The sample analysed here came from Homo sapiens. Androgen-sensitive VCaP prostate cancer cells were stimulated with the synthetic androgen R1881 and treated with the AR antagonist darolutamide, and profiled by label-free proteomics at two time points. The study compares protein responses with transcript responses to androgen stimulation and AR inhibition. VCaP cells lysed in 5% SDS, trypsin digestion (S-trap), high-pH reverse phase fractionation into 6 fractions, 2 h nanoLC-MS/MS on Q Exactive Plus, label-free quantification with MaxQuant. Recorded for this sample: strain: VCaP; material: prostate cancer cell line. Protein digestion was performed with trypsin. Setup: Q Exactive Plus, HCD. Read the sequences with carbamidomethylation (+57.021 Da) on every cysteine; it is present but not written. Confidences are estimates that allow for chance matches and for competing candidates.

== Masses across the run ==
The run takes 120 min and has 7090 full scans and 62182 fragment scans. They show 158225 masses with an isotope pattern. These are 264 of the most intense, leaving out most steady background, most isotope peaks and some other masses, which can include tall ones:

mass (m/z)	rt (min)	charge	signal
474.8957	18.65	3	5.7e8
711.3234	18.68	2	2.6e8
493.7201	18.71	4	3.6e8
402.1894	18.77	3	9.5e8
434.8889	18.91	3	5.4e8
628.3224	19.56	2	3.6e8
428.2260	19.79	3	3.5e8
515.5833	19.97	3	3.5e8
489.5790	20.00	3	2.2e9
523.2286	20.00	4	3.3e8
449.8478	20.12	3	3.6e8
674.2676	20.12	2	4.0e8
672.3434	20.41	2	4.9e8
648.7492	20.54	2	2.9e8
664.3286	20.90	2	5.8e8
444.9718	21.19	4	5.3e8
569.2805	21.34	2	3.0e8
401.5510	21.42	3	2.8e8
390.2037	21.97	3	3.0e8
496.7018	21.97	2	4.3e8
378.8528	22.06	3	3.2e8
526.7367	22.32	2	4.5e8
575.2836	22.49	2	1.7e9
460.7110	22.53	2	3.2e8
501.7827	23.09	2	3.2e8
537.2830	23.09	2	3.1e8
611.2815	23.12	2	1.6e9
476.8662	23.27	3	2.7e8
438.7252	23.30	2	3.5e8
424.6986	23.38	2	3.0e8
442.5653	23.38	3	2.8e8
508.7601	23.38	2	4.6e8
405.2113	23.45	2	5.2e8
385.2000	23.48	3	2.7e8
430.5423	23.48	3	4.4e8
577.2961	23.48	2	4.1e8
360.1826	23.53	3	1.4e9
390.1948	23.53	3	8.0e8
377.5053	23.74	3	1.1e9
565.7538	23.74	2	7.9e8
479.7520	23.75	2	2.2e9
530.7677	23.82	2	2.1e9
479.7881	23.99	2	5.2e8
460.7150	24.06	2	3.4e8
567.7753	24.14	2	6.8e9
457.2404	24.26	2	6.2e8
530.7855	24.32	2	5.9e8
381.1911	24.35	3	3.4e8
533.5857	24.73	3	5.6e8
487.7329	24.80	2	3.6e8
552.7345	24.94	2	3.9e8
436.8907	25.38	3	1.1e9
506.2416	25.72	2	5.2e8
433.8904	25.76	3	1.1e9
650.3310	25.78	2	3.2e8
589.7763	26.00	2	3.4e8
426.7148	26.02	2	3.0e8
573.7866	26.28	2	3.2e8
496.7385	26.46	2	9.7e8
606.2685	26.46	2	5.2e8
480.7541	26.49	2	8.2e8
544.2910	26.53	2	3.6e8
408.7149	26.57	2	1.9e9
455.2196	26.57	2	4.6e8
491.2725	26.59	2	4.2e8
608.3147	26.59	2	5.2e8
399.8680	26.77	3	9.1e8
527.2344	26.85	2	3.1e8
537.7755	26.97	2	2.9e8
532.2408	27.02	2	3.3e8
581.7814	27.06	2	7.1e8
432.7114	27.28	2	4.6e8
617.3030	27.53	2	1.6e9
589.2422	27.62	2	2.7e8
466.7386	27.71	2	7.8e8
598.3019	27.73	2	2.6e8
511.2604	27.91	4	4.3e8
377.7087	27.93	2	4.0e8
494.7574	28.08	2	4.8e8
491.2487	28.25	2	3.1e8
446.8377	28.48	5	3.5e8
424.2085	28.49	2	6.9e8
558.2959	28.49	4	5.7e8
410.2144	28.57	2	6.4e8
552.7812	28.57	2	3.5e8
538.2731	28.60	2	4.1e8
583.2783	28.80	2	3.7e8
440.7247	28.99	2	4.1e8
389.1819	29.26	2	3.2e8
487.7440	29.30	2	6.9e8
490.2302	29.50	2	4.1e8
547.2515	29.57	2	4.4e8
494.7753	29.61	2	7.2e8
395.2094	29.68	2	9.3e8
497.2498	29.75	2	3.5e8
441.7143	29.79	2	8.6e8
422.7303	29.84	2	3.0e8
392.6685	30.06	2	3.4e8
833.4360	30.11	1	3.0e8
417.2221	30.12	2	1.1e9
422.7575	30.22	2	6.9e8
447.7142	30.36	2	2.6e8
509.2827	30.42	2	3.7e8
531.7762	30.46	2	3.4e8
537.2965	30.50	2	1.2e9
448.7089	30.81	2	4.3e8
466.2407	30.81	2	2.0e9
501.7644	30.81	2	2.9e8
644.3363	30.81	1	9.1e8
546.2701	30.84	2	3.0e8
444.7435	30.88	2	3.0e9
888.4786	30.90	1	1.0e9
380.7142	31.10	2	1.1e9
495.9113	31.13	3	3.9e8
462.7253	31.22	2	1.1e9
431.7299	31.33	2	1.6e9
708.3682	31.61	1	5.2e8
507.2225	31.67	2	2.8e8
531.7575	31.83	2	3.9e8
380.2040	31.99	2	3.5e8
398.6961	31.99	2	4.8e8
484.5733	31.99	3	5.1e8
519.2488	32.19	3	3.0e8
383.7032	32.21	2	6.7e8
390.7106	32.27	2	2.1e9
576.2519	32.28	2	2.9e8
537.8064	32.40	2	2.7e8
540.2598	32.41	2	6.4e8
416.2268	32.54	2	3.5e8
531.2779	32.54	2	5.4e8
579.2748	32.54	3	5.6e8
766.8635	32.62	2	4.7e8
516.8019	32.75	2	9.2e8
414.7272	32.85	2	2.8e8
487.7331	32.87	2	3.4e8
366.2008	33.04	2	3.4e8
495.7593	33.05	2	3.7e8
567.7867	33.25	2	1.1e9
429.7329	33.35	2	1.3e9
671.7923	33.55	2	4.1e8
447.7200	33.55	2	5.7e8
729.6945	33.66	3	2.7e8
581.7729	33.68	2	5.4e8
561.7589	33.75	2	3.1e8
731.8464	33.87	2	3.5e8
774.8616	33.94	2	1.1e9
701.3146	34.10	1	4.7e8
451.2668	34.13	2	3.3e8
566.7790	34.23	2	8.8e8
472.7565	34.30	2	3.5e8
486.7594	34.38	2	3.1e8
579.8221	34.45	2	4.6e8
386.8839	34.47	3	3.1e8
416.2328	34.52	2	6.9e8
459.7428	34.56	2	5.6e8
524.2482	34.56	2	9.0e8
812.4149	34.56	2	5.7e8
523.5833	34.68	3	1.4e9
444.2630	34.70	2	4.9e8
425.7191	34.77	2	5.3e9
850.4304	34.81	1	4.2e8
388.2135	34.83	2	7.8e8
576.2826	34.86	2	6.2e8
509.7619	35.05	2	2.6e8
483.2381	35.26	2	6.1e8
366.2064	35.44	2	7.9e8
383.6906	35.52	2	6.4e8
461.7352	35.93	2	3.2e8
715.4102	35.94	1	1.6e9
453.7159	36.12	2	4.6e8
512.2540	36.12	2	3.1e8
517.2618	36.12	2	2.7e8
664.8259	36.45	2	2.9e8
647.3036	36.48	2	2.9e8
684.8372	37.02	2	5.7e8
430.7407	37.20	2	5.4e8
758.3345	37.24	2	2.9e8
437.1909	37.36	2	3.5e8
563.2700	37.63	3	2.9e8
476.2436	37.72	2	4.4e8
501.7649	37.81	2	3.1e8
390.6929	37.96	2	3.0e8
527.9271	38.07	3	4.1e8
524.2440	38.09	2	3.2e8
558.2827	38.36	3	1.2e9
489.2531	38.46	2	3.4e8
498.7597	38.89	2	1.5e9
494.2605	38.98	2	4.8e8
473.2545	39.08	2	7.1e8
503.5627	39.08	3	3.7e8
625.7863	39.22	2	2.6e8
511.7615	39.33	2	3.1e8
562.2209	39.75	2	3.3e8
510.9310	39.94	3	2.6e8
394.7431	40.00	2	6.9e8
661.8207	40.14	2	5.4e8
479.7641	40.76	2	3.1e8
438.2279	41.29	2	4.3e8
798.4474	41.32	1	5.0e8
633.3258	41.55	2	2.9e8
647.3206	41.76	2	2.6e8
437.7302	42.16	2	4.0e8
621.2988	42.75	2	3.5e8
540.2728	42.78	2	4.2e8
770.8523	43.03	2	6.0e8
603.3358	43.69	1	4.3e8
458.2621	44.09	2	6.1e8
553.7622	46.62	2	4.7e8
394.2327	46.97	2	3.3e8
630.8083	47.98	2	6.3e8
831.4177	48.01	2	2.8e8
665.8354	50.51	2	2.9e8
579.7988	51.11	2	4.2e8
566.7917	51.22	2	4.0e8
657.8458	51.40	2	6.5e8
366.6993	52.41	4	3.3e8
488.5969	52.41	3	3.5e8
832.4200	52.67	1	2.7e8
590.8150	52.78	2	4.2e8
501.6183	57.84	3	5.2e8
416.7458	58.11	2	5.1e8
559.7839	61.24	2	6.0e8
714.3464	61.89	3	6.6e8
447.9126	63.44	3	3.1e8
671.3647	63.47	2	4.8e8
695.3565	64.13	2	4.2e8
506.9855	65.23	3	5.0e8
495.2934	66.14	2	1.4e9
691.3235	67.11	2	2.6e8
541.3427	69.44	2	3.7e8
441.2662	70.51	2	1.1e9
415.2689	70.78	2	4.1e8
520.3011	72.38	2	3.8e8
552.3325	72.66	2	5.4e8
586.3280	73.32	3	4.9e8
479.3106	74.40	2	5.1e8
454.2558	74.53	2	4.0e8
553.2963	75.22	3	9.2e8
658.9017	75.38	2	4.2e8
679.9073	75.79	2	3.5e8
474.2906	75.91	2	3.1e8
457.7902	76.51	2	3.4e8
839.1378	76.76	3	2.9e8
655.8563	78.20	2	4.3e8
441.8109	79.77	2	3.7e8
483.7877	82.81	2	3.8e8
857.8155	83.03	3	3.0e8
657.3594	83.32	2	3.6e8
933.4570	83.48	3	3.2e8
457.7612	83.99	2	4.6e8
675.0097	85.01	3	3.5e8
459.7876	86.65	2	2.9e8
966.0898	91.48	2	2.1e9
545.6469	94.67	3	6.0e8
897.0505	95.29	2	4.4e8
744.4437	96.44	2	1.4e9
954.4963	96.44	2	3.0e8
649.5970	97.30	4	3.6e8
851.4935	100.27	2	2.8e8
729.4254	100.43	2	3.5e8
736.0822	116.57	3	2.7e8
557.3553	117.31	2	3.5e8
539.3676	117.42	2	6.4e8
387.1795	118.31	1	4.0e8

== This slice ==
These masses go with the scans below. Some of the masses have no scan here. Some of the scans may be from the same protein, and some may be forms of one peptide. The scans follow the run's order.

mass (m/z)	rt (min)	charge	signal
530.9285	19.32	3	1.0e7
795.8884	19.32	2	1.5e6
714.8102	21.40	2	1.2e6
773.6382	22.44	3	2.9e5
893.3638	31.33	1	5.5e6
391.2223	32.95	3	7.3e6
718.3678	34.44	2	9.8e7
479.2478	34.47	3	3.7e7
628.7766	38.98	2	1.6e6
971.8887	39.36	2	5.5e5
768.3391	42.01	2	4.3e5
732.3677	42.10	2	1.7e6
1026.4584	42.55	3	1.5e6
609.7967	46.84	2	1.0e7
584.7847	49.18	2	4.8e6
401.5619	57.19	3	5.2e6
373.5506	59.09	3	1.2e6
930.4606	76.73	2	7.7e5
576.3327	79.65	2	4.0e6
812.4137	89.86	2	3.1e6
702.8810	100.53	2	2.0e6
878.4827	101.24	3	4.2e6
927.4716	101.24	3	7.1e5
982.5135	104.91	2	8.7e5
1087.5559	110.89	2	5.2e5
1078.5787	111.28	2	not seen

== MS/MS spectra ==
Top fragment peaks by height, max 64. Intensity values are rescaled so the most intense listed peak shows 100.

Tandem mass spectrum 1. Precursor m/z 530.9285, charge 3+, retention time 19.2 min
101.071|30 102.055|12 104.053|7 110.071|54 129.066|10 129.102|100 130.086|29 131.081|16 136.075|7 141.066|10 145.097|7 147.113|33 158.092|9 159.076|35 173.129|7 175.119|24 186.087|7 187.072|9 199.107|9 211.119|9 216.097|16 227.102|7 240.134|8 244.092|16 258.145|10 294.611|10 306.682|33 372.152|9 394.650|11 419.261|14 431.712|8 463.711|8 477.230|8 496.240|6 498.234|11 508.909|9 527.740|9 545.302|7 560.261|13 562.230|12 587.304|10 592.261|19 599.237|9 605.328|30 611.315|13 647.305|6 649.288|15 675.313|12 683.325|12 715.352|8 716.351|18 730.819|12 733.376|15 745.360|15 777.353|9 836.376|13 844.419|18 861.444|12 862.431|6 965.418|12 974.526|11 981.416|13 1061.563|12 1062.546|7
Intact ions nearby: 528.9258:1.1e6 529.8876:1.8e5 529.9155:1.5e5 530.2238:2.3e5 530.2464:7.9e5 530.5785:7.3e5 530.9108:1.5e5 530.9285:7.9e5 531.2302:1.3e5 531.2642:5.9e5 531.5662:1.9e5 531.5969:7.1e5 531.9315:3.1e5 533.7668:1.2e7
First choice: TGGADQSLQQGEGSKK [firm, 99%]
Marked peaks: imm Q 101.071, imm E 102.055, y1-H2O 129.102, y1-NH3 130.086, a2 131.081, b2-H2O 141.066, y1 147.113, b2 159.076, internal-GGA 186.087, b3 216.097, internal-GAD 244.092, internal-GADQ 372.152, y4 419.261, b7-H2O 599.237, y6 605.328, y7-NH3 716.351, y7 733.376, y15++ 745.360, y8-NH3 844.419, y8 861.444, y9 974.526, y10 1061.563

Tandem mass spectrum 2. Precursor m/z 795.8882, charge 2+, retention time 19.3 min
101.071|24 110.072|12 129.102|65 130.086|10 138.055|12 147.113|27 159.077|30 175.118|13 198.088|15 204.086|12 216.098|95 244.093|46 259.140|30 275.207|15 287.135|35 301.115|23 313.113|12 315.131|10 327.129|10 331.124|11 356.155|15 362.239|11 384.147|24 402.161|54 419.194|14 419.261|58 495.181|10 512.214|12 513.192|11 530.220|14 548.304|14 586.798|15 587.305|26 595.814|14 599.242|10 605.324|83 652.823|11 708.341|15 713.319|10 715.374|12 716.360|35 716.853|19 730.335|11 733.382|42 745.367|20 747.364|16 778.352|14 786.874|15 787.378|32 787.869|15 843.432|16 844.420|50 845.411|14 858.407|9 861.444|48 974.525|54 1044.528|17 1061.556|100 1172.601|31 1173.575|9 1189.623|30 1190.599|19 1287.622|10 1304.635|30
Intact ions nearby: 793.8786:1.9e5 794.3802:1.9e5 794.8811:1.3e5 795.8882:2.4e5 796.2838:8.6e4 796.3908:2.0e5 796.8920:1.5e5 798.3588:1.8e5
The same neutral mass as scan 1, at another charge and at about the same time. Shared peaks include that scan's y1, y4, y6, y7, y8, y9, y10 and y15++.
First choice: TGGADQSLQQGEGSKK [firm, 99%]
Marked peaks: imm Q 101.071, y1-H2O 129.102, y1-NH3 130.086, y1 147.113, b2 159.077, b3-H2O 198.088, b3 216.098, internal-DQ 244.093, a4 259.140, y2 275.207, b4 287.135, internal-GGAD 301.115, internal-DQS-H2O 313.113, internal-ADQ 315.131, internal-DQS 331.124, y3 362.239, b5-H2O 384.147, b5 402.161, y4 419.261, b6-H2O 512.214, b6-NH3 513.192, b6 530.220, y5 548.304, y11-NH3++ 586.798, b7-H2O 599.242, y6 605.324, y12++ 652.823, y14-NH3++ 708.341, y7-H2O 715.374, y7-NH3 716.360, y14++ 716.853, b8 730.335, y7 733.382, y15++ 745.367, parent-NH3++ 787.378, y8-H2O 843.432, y8-NH3 844.420, y8 861.444, y9 974.525, y10-NH3 1044.528, y10 1061.556, y11-NH3 1172.601, y11 1189.623, y12-NH3 1287.622, y12 1304.635

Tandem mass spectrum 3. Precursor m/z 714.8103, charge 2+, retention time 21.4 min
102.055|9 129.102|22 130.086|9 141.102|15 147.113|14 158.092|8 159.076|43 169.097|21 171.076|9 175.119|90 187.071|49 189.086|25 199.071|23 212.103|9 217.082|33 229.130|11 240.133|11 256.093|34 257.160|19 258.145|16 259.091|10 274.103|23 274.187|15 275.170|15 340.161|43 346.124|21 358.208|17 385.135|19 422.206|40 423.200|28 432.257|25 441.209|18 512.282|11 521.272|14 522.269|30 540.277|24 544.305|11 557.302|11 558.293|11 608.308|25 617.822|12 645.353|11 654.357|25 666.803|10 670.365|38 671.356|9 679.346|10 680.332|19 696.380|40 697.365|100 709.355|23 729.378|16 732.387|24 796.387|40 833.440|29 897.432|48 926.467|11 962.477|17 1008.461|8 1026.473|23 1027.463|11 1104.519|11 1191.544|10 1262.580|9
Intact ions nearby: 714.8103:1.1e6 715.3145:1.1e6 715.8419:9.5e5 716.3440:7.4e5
First choice: DASEETSTSVM[Oxidation]QK [firm, 99%]
Marked peaks: imm E 102.055, y1-H2O 129.102, y1-NH3 130.086, y1 147.113, a2 159.076, b2 187.071, b3-H2O 256.093, y2-H2O 257.160, y2-NH3 258.145, b3 274.103, y2 275.170, internal-SEE 346.124, y3-CH4SO 358.208, b4-H2O 385.135, y3 422.206, y4 521.272, y5-CH4SO 544.305, y5 608.308, y6-CH4SO 645.353, y6 709.355, y7-CH4SO 732.387, y7 796.387, y8-CH4SO 833.440, y8 897.432, y9-CH4SO 962.477, y9-H2O 1008.461, y9 1026.473

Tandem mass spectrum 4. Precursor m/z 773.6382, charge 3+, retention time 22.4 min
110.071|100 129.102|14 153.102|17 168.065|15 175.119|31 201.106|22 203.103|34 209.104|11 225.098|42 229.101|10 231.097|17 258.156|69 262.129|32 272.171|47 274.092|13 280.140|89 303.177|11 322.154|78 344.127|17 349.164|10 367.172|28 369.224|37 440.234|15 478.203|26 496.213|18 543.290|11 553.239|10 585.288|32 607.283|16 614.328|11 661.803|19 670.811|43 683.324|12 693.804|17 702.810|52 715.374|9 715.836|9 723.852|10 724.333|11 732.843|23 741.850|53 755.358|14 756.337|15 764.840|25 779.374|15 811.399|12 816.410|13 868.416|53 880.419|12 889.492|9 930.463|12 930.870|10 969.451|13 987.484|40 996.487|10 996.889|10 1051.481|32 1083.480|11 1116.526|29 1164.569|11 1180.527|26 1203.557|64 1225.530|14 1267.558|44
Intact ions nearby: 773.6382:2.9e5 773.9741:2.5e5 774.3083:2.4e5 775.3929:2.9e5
First choice: TEPMDADDSNNCTGQNEHQR [good, 90%]
Marked peaks: imm H 110.071, y1 175.119, a2 203.103, b2 231.097, y2 303.177, y3 440.234, y5 683.324, y7 868.416, y16++ 930.870, y8 969.451, y10-H2O 1225.530
Probably mixed in: AAHSEGNTTAGLDM[Oxidation]R/2 at m/z 773.85, with b3 280.140, y2 322.154, b4 367.172, b5 496.213, b6 553.239, y5 607.283, y7 779.374, y8 880.419, y10 1051.481, y11 1180.527, y12 1267.558

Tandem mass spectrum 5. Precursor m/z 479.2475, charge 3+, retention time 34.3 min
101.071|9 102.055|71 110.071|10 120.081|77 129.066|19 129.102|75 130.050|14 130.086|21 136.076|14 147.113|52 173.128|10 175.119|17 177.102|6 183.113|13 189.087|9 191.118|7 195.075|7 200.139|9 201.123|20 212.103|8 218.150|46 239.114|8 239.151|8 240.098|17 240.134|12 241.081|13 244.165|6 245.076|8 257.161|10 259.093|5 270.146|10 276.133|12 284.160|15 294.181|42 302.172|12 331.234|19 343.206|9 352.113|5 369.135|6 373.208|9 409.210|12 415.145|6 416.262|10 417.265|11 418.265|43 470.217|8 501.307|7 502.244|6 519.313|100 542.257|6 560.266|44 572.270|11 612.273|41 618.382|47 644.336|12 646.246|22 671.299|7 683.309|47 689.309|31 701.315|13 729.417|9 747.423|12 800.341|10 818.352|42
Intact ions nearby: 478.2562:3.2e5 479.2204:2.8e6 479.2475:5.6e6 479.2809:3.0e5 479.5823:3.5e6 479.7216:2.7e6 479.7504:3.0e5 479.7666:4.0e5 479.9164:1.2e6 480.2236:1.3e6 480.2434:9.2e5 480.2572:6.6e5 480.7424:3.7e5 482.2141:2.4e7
First choice: KQSTDEEVTSLAK [firm, 99%]
Marked peaks: imm Q 101.071, imm E 102.055, b2-H2O++ 120.081, y1-H2O 129.102, y1-NH3 130.086, y1 147.113, internal-ST 189.087, y2-H2O 200.139, y2-NH3 201.123, y2 218.150, b2-H2O 239.151, b2-NH3 240.134, internal-EE-H2O 241.081, internal-DE 245.076, b2 257.161, internal-EE 259.093, internal-TSL-H2O 284.160, internal-TSL 302.172, y3 331.234, internal-TSLA 373.208, y4 418.265, y5-H2O 501.307, y5 519.313, b5-H2O 542.257, b5 560.266, y6 618.382, b6-H2O 671.299, b6 689.309, y7-H2O 729.417, y7 747.423, b7-H2O 800.341, b7 818.352

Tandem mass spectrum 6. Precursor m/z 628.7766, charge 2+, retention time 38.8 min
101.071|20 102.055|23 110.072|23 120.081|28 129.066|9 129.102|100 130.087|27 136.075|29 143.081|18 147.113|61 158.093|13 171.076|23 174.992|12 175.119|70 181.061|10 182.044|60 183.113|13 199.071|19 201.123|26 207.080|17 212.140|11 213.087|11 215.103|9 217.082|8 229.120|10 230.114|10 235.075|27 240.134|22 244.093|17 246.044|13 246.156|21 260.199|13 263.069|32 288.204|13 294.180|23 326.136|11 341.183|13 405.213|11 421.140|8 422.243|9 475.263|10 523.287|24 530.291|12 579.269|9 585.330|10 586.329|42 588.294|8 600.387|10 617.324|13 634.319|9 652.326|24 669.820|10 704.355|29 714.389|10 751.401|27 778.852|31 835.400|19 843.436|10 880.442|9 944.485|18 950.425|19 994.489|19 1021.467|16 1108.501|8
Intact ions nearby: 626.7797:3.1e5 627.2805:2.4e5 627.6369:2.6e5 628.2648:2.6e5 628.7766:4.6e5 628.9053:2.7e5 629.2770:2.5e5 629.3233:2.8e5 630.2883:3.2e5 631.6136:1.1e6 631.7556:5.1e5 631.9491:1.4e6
First choice: DM[Oxidation]NEVETQFK [firm, 99%]
Marked peaks: imm Q 101.071, imm E 102.055, imm F 120.081, y1-H2O 129.102, y1-NH3 130.087, y1 147.113, b2-CH4SO 199.071, a2 235.075, b2 263.069, y2 294.180, y3-NH3 405.213, y3 422.243, y4 523.287, y5-H2O 634.319, y5 652.326, y6 751.401, y7 880.442, y8 994.489
Probably mixed in: VDVTEQPGLSGR/2 at m/z 629.33, with y1 175.119, b2 215.103, y6 586.329, y7 714.389, y8 843.436, y9 944.485

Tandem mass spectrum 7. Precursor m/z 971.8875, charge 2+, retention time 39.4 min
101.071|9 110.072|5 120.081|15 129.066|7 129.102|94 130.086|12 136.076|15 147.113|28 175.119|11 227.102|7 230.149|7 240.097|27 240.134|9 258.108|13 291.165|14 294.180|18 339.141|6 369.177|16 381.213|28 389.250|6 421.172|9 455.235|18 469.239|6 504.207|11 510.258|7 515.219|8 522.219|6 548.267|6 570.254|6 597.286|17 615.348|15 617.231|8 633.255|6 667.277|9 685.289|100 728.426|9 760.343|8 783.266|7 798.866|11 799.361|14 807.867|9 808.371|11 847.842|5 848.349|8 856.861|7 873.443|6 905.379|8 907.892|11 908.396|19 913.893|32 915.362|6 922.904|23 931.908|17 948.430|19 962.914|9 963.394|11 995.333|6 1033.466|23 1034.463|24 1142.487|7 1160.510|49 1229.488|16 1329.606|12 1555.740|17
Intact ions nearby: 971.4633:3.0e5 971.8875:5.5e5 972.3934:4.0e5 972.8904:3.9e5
First choice: DDQRST[Phospho]PDSTYSESFK [fair, 70%]; or DDQRS[Phospho]TPDSTYSESFK [speculative, 25%]
Localization is not certain.
Marked peaks for the first candidate: imm Q 101.071, imm F 120.081, y1-H2O 129.102, y1-NH3 130.086, imm Y 136.076, y1 147.113, y2 294.180, y3 381.213, y4 510.258, b4 515.219, y5 597.286, b6-H3PO4 685.289, y6 760.343, b6 783.266, y14-H3PO4++ 807.867, y14-H3PO4++ isotope 808.371, y14-NH3++ 848.349, y14++ 856.861, parent-H3PO4++ 922.904, y8 948.430, y10 1160.510

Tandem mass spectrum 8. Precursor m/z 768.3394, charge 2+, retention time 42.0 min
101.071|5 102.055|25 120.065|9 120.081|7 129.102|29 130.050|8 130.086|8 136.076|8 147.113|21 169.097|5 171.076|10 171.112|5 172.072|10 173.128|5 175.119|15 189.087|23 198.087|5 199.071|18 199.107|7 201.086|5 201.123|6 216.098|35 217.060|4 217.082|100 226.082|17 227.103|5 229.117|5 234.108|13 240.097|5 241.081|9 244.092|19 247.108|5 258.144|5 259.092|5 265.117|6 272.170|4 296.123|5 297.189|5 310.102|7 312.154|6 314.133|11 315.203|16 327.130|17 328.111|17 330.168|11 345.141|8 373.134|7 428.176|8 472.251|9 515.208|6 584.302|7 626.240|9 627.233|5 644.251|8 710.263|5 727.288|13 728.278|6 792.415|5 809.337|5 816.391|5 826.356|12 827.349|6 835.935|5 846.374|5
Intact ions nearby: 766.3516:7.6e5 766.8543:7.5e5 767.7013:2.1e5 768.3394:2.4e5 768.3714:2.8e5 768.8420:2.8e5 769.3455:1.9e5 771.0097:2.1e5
First choice: SELPTDNSETVENT [good, 90%]
Marked peaks: y1-H2O 102.055, y1 120.065, a2 189.087, b2-H2O 199.071, y2-H2O 216.098, b2 217.082, y2 234.108, internal-PTD-H2O 296.123, b3-H2O 312.154, internal-PTD 314.133, b3 330.168, y3-H2O 345.141, internal-PTDN 428.176, internal-PTDNS 515.208, internal-PTDNSE 644.251, b8-H2O 826.356, b8-NH3 827.349

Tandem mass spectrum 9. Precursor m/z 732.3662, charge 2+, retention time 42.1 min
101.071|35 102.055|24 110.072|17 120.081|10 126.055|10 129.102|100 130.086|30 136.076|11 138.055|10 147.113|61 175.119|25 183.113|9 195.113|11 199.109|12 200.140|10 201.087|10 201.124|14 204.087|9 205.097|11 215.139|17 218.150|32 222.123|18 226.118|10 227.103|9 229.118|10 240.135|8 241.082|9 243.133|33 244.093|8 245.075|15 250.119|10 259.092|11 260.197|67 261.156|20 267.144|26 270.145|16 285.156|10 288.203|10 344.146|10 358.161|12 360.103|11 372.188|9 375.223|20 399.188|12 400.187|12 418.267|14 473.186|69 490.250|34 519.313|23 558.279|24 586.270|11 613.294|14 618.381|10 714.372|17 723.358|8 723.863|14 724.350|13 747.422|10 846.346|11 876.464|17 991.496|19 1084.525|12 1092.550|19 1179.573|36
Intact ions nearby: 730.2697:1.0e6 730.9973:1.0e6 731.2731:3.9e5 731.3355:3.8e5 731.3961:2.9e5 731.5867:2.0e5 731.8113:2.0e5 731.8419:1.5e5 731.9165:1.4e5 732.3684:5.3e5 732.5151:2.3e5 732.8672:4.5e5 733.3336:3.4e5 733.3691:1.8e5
Relative to scan 5, this peptide measures about 28.00 Da heavier. The peaks in common include scan 5's y1, y2, y4, y5, y6 and y7. Moved by the same mass: that scan's b2 to 285.156, b7 to 846.346.
First choice: [Formyl]-KQSTDEEVTSLAK [fair, 80%]; or other [speculative, 20%]
Marked peaks: imm Q 101.071, imm E 102.055, a1 129.102, y1-NH3 130.086, y1 147.113, y2-H2O 200.140, y2-NH3 201.124, y2 218.150, b2-H2O 267.144, b2 285.156, internal-EEV 358.161, b3 372.188, y4 418.267, internal-DEEV 473.186, y5 519.313, y6 618.381, parent-H2O++ 723.358, parent-H2O++ isotope 723.863, y7 747.422, b7 846.346, y8 876.464, y9 991.496, y10 1092.550, y11 1179.573

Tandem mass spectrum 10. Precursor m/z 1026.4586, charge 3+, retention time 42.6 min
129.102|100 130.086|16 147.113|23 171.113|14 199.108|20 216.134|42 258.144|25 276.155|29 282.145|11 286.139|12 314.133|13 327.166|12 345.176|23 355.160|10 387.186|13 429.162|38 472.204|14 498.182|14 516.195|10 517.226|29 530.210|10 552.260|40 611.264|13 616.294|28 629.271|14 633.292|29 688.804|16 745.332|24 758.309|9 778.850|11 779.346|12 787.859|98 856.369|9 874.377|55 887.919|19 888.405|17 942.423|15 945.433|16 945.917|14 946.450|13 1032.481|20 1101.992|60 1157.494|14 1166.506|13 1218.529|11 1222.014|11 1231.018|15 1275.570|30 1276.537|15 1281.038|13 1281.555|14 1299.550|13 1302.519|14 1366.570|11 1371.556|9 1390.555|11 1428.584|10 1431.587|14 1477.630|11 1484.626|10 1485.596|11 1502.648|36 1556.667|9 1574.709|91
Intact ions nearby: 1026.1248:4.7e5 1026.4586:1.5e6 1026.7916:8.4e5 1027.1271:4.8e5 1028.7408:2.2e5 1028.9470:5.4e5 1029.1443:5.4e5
First choice: no peptide assigned

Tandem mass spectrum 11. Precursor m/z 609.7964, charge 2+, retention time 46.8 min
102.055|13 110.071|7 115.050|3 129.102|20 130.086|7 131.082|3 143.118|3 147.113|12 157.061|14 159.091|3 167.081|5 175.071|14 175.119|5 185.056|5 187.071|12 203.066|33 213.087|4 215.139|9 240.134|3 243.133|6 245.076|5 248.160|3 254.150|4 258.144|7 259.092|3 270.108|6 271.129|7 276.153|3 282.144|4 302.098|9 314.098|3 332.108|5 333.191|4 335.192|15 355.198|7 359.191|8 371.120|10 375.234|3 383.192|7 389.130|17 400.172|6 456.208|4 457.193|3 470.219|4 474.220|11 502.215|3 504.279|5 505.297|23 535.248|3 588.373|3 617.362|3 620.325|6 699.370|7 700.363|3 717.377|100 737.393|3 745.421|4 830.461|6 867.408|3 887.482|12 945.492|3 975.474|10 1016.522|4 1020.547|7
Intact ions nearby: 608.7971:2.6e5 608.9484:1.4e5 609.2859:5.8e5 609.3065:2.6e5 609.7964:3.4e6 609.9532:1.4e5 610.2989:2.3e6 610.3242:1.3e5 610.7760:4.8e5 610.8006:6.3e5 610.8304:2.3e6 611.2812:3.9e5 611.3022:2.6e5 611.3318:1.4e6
First choice: SDEGLPDGLSTK [firm, 99%]
Marked peaks: imm E 102.055, y1-H2O 129.102, y1-NH3 130.086, y1 147.113, a2 175.071, b2-H2O 185.056, internal-EG 187.071, b2 203.066, internal-PD 213.087, internal-GLS-H2O 240.134, internal-DE 245.076, y2 248.160, internal-GLS 258.144, internal-PDG 270.108, internal-DEG 302.098, b3-H2O 314.098, b3 332.108, y3 335.192, y7++ 359.191, b4-H2O 371.120, internal-GLPD 383.192, b4 389.130, a5 474.220, b5 502.215, y5 505.297, y6 620.325, y7-H2O 699.370, y7 717.377, y8 830.461, y9 887.482, y10 1016.522

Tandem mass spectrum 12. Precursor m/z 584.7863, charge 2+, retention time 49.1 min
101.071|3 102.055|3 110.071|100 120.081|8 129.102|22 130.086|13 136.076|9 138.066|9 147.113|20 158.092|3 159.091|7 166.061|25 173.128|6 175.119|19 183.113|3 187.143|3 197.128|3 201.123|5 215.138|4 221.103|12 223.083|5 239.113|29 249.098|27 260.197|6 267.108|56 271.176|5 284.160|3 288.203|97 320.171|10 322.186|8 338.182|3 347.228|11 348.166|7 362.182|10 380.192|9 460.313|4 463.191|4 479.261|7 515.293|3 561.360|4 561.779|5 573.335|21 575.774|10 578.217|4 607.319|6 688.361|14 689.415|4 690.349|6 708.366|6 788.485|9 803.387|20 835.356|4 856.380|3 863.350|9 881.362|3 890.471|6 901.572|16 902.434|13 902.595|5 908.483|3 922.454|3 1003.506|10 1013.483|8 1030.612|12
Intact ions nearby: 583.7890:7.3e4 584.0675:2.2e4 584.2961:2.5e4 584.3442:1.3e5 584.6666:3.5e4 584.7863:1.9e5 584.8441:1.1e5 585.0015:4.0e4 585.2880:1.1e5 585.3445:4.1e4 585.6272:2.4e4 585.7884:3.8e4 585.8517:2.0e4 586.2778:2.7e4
First choice: [Formyl]-HTVDDGLDIR [good, 90%]
Marked peaks: imm H 110.071, a1 138.066, y1-NH3 158.092, b1 166.061, internal-TV-CO 173.128, y1 175.119, internal-TV-H2O 183.113, internal-TV 201.123, a2 239.113, b2-H2O 249.098, b2 267.108, y2-NH3 271.176, y2 288.203, a3 338.182, b3-H2O 348.166, b4-H2O 463.191, y5 573.335, parent-H2O++ 575.774, b5-H2O 578.217, y6 688.361, y7 803.387, b8-H2O 863.350, b8 881.362, y9 1003.506

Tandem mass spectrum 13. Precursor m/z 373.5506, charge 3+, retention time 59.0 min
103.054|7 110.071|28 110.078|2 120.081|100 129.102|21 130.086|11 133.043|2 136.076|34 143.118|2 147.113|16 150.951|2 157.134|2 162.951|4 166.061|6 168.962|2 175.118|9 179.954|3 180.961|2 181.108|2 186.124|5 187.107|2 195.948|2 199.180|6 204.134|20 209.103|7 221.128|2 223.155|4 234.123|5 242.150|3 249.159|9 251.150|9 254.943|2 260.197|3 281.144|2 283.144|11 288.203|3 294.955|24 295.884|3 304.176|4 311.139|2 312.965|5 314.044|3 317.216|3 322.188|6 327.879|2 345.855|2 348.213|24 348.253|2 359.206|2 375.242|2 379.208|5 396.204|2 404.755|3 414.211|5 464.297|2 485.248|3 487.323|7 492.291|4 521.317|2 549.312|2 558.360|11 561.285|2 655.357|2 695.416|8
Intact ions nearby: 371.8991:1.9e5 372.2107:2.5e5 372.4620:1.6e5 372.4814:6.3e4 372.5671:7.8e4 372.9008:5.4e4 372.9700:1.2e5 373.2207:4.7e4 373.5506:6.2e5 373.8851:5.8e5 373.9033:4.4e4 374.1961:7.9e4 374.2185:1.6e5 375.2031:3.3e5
First choice: FYIHAIGIGK [firm, 99%]
Marked peaks: imm H 110.071, imm F 120.081, y1-H2O 129.102, y1-NH3 130.086, imm Y 136.076, y1 147.113, internal-HA-CO 181.108, y2-H2O 186.124, y2-NH3 187.107, y2 204.134, internal-HA 209.103, internal-IH-CO 223.155, internal-AIG 242.150, internal-IH 251.150, b4++ 281.144, a2 283.144, b2 311.139, y3 317.216, internal-IHA 322.188, y7++ 348.213, internal-HAIG 379.208, y8++ 404.755, internal-YIH 414.211, internal-YIHA 485.248, y5 487.323, y6 558.360, b4 561.285, y7 695.416

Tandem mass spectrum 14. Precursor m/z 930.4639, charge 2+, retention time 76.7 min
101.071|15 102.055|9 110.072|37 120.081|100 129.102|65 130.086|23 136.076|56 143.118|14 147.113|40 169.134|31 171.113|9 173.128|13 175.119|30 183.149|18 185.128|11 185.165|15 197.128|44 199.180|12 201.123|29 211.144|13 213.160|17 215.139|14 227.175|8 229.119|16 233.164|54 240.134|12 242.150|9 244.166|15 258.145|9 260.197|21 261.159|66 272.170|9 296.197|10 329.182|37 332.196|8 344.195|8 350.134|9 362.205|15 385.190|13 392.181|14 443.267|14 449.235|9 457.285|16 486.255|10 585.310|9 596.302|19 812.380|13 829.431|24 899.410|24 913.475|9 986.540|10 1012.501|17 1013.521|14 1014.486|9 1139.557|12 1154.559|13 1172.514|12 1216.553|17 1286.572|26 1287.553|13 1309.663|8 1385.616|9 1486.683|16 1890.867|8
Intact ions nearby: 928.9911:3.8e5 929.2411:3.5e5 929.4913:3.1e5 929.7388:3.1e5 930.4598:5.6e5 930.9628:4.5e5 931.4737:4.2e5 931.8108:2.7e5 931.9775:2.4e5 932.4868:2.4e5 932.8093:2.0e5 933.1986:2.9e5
First choice: IFITVNCLSTDFSSQK [firm, 99%]
Marked peaks: imm Q 101.071, imm F 120.081, y1-H2O 129.102, y1-NH3 130.086, y1 147.113, a2 233.164, y2-NH3 258.145, b2 261.159, y3-H2O 344.195, internal-DFS 350.134, y3 362.205, y4 449.235, b4-H2O 457.285, y5 596.302, y7 812.380, y8 899.410, y9 1012.501, y10 1172.514, y11 1286.572, y13 1486.683

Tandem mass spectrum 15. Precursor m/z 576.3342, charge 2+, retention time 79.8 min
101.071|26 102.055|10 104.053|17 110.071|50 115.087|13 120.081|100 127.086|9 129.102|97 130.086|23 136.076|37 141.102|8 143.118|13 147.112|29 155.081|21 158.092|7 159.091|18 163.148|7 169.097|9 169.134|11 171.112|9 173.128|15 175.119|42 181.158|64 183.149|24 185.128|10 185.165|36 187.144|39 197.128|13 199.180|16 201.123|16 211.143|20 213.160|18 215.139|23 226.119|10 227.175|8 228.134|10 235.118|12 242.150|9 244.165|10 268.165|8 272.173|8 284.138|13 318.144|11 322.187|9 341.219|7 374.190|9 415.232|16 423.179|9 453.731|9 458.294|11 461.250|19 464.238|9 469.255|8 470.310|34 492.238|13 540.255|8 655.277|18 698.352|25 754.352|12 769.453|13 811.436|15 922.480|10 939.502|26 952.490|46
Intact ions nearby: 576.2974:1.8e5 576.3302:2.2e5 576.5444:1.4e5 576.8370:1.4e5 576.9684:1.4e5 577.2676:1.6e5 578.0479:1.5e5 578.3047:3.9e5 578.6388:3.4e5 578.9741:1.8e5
First choice: LVQITQFFR [firm, 99%]
Marked peaks: imm Q 101.071, imm F 120.081, y1-NH3 158.092, y1 175.119, a2 185.165, b2 213.160, y2 322.187, b3 341.219, y7-H2O++ 461.250, y3 469.255, y7-NH3 922.480, y7 939.502

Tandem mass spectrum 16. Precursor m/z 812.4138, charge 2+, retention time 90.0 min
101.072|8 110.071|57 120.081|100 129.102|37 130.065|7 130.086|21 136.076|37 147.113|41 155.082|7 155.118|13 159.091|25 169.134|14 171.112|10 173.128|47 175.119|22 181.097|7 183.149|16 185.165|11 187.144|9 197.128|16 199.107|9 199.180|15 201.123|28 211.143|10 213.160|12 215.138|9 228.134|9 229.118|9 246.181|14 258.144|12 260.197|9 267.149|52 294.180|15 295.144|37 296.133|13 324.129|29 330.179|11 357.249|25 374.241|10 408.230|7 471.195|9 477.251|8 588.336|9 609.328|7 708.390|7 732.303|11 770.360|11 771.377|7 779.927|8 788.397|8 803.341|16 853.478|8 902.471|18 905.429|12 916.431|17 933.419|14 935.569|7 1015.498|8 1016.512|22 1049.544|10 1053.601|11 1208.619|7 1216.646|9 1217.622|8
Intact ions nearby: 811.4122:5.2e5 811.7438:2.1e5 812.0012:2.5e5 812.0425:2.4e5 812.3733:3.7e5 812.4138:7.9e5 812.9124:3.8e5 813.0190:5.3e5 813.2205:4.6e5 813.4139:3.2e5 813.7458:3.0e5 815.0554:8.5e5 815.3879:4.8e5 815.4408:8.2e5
First choice: [Formyl]-GTHFNFAIVFTDVK [speculative, 35%]; or GT[Formyl]HFNFAIVFTDVK [speculative, 20%]; or other [tentative, 45%]
Localization is not certain.
Marked peaks for the first candidate: imm H 110.071, imm F 120.081, y1-H2O 129.102, y1-NH3 130.086, y1 147.113, y2 246.181, a3 296.133, b3 324.129, b4 471.195, y5 609.328, y6 708.390, b6 732.303, b7 803.341, b8 916.431, b9 1015.498

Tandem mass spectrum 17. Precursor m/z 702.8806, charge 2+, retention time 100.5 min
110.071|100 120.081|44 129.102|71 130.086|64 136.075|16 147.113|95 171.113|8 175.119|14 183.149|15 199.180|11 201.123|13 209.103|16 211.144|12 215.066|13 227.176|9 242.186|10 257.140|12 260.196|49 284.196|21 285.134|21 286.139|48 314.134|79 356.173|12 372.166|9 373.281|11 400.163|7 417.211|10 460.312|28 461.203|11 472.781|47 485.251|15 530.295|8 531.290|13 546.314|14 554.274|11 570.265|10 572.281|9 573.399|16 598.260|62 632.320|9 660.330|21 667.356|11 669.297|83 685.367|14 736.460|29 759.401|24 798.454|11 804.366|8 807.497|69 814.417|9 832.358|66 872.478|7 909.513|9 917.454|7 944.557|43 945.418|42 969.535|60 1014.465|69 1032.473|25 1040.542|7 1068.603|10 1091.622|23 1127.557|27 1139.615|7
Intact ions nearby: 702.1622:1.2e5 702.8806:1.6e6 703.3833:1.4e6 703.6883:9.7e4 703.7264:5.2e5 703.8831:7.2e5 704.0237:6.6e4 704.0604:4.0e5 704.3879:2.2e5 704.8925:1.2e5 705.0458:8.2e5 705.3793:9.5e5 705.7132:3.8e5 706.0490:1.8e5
First choice: [Formyl]-ADVFHAYLSLLK [good, 90%]
Marked peaks: imm H 110.071, imm F 120.081, y1-H2O 129.102, y1-NH3 130.086, imm Y 136.075, y1 147.113, internal-LL-CO 199.180, internal-LS 201.123, internal-HA 209.103, b2 215.066, internal-LL 227.176, y2-H2O 242.186, internal-FH-CO 257.140, y2 260.196, internal-FH 285.134, a3 286.139, b3 314.134, internal-FHA 356.173, internal-HAY 372.166, y3 373.281, y4 460.312, b4 461.203, y8++ 472.781, internal-HAYL 485.251, y9++ 546.314, a5 570.265, y5 573.399, b5 598.260, b6 669.297, y6 736.460, a7 804.366, y7 807.497, b7 832.358, y8 944.557, b9-H2O 1014.465, b9 1032.473, y9 1091.622, b10-H2O 1127.557

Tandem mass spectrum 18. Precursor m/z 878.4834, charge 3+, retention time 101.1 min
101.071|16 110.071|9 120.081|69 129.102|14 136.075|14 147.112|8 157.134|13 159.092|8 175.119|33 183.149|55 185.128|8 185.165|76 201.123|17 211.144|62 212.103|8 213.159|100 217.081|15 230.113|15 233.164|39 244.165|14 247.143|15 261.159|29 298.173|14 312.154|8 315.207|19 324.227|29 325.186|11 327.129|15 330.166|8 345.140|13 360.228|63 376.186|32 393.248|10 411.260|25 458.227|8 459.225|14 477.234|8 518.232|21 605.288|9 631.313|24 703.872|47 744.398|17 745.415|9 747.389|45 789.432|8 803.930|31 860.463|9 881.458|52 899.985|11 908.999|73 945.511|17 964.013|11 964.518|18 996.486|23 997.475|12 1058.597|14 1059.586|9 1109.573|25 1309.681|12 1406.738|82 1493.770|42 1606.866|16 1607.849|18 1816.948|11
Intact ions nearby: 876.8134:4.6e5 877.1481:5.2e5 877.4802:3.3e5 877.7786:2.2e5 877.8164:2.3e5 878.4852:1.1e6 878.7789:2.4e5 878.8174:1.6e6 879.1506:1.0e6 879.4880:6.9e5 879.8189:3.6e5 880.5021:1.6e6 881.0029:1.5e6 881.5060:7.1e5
First choice: IVFLDTQPILSPSILDHLINNDR [firm, 99%]
Marked peaks: imm Q 101.071, imm H 110.071, imm F 120.081, y1 175.119, internal-PI-CO 183.149, a2 185.165, internal-LS 201.123, internal-PI 211.144, internal-TQ-H2O 212.103, b2 213.159, internal-DT 217.081, internal-TQ 230.113, internal-FL-CO 233.164, internal-VF 247.143, internal-FL 261.159, internal-LDT-H2O 312.154, internal-PIL 324.227, internal-DTQ-H2O 327.129, internal-LDT 330.166, internal-DTQ 345.140, b3 360.228, internal-FLD 376.186, internal-PILS 411.260, internal-LDTQ 458.227, internal-FLDT 477.234, y4 518.232, y5 631.313, y12++ 703.872, y6 744.398, y13++ 747.389, y14++ 803.930, y7 881.458, y16-H2O++ 899.985, y16++ 908.999, y17-NH3++ 964.518, y8 996.486, b19++ 1058.597, y9 1109.573, y11 1309.681, y12 1406.738, y13 1493.770, y14 1606.866

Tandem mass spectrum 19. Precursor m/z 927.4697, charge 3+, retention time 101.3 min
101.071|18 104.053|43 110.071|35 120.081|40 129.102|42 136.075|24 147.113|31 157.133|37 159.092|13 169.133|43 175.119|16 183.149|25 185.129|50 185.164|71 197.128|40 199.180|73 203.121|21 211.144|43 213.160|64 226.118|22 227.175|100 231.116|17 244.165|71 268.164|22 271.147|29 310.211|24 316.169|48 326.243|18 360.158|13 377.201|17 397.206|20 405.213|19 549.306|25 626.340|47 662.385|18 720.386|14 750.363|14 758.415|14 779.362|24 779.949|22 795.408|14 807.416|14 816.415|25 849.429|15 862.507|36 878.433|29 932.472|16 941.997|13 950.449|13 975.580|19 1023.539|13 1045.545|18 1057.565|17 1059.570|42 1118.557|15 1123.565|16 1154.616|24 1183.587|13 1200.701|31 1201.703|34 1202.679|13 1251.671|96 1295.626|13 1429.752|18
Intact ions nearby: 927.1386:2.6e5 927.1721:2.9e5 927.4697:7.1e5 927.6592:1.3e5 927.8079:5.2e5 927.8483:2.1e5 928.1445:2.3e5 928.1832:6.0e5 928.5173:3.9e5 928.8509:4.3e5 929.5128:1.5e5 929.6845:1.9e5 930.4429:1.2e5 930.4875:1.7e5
First choice: ALMVEWTDEFKN[Deamidated]DPQLSLISAMIK [tentative, 60%]; or ALMVEWTDEFKNDPQLSLISAMIK picked at isotope +1 [speculative, 20%]; or other [speculative, 20%]
Marked peaks for the first candidate: imm Q 101.071, imm M 104.053, imm F 120.081, y1-H2O 129.102, y1 147.113, a2 157.133, imm W 159.092, b2 185.129, b3 316.169, internal-MVE 360.158, internal-EFK 405.213, y5 549.306, y6 662.385, y8 862.507, y20++ 1183.587, y11 1200.701, y11 isotope 1201.703

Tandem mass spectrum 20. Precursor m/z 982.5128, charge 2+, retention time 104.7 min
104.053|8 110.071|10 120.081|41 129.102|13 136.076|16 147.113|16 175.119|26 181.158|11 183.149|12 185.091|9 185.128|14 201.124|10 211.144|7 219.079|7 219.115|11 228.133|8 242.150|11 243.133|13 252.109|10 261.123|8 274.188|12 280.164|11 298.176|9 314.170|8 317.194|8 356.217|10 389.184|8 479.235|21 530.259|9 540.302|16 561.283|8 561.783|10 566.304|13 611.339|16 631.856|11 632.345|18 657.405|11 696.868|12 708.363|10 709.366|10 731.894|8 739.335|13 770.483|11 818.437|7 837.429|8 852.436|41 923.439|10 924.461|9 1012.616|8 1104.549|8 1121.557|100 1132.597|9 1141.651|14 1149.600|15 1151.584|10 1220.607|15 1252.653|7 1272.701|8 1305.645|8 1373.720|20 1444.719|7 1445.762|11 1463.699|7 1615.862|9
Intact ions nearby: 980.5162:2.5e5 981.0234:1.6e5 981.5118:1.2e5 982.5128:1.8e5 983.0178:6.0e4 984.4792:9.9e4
First choice: TTM[Oxidation]AGLTMEELIQLVAAR [fair, 70%]; or TTMAGLTM[Oxidation]EELIQLVAAR [speculative, 15%]
Localization is not certain.
Marked peaks for the first candidate: imm M 104.053, y1 175.119, b2-H2O 185.091, y3 317.194, y6 657.405, y7 770.483, y9 1012.616, y10 1141.651, y11 1272.701

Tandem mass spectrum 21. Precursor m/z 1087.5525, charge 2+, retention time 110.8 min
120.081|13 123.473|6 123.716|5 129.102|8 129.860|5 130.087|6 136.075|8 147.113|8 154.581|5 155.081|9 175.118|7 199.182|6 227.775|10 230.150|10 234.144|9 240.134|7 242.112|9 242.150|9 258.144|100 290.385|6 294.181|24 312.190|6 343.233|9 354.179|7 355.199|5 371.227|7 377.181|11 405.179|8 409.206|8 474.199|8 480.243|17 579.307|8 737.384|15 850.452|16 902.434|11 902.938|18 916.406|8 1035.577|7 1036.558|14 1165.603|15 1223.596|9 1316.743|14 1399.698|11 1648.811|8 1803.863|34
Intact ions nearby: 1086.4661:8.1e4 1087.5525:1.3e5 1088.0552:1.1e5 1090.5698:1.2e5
First choice: SGIIPGSYSFESVLSAVADFK [firm, 99%]
Marked peaks: imm F 120.081, y1-H2O 129.102, y1-NH3 130.087, imm Y 136.075, y1 147.113, internal-PG 155.081, a3 230.150, b3-H2O 240.134, internal-PGS 242.112, internal-AVA 242.150, b3 258.144, y2 294.181, a4 343.233, b4 371.227, y3 409.206, y4 480.243, y5 579.307, y7 737.384, y8 850.452, y17++ 902.434, y17++ isotope 902.938, y10 1036.558, y11 1165.603, y13 1399.698, y17 1803.863

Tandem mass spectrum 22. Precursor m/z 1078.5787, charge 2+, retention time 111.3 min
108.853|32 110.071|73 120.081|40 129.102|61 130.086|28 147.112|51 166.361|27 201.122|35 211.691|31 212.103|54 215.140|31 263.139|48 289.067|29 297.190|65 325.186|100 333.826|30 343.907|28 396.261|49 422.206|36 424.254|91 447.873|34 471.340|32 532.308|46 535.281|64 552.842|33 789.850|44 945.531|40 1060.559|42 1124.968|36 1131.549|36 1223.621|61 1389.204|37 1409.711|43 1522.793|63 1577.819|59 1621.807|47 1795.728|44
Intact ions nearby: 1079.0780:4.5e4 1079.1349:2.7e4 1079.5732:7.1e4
First choice: [Gln->pyro-Glu]-QVPGGLVLWYDSVVQSGQLK [good, 90%]
Marked peaks: y1-H2O 129.102, y1-NH3 130.086, y1 147.112, internal-PGG 212.103, internal-PGGL 325.186, b5 422.206, internal-PGGLV 424.254, y5 532.308, b6 535.281, y9 945.531, y10 1060.559, y11 1223.621, y12 1409.711, y13 1522.793

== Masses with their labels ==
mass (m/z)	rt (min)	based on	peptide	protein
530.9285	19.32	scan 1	TGGADQSLQQGEGSKK	SRP19
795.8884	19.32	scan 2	TGGADQSLQQGEGSKK	SRP19
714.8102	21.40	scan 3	DASEETSTSVM[Oxidation]QK	SMG9
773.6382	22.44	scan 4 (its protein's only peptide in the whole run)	TEPMDADDSNNCTGQNEHQR	MED7 (rests on one peptide)
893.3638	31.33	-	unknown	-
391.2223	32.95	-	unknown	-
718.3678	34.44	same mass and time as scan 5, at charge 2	KQSTDEEVTSLAK	TCEA1
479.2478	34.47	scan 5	KQSTDEEVTSLAK	TCEA1
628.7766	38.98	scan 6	DM[Oxidation]NEVETQFK	ERAP1
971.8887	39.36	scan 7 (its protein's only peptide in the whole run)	DDQRST[Phospho]PDSTYSESFK (site uncertain)	GRHL2 (rests on one peptide)
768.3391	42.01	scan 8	SELPTDNSETVENT	THAP12
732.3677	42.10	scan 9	[Formyl]-KQSTDEEVTSLAK (uncertain)	TCEA1, if the peptide is right
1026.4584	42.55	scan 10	unknown	-
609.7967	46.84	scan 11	SDEGLPDGLSTK	RNF214
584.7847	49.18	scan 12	[Formyl]-HTVDDGLDIR	CAND1
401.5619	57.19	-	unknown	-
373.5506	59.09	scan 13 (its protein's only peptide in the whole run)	FYIHAIGIGK	FAM111A (rests on one peptide)
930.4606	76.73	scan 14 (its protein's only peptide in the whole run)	IFITVNCLSTDFSSQK	GRHL2 (rests on one peptide)
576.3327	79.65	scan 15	LVQITQFFR	ENGASE
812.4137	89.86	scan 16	[Formyl]-GTHFNFAIVFTDVK (only a guess)	SAP18, if the peptide is right
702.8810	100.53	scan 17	[Formyl]-ADVFHAYLSLLK	CAND1
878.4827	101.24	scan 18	IVFLDTQPILSPSILDHLINNDR	SMG9
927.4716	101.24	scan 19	ALMVEWTDEFKN[Deamidated]DPQLSLISAMIK (uncertain)	STAM, if the peptide is right
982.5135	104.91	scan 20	TTM[Oxidation]AGLTMEELIQLVAAR (site uncertain)	RNF214
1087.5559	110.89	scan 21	SGIIPGSYSFESVLSAVADFK	UBR3
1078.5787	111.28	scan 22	[Gln->pyro-Glu]-QVPGGLVLWYDSVVQSGQLK	ENGASE

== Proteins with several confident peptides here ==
- Scans 3 and 18: 2 peptides of Nonsense-mediated mRNA decay factor SMG9 (SMG9, Q9H0W8). These scans cover residues 51-63 and 265-287 of its 520 residues.
- Scans 7 and 14: 2 peptides of Grainyhead-like protein 2 homolog (GRHL2, Q6ISB3). These scans cover residues 206-221 and 367-382 of its 625 residues.
- Scans 11 and 20: 2 peptides of RING finger protein 214 (RNF214, Q8ND24). These scans cover residues 27-38 and 586-603 of its 703 residues.
- Scans 12 and 17: 2 peptides of Cullin-associated NEDD8-dissociated protein 1 (CAND1, Q86VP6). These scans cover residues 392-403 and 1073-1082 of its 1230 residues.
- Scans 15 and 22: 2 peptides of Cytosolic endo-beta-N-acetylglucosaminidase (ENGASE, Q8NFI3). These scans cover residues 220-228 and 262-281 of its 743 residues.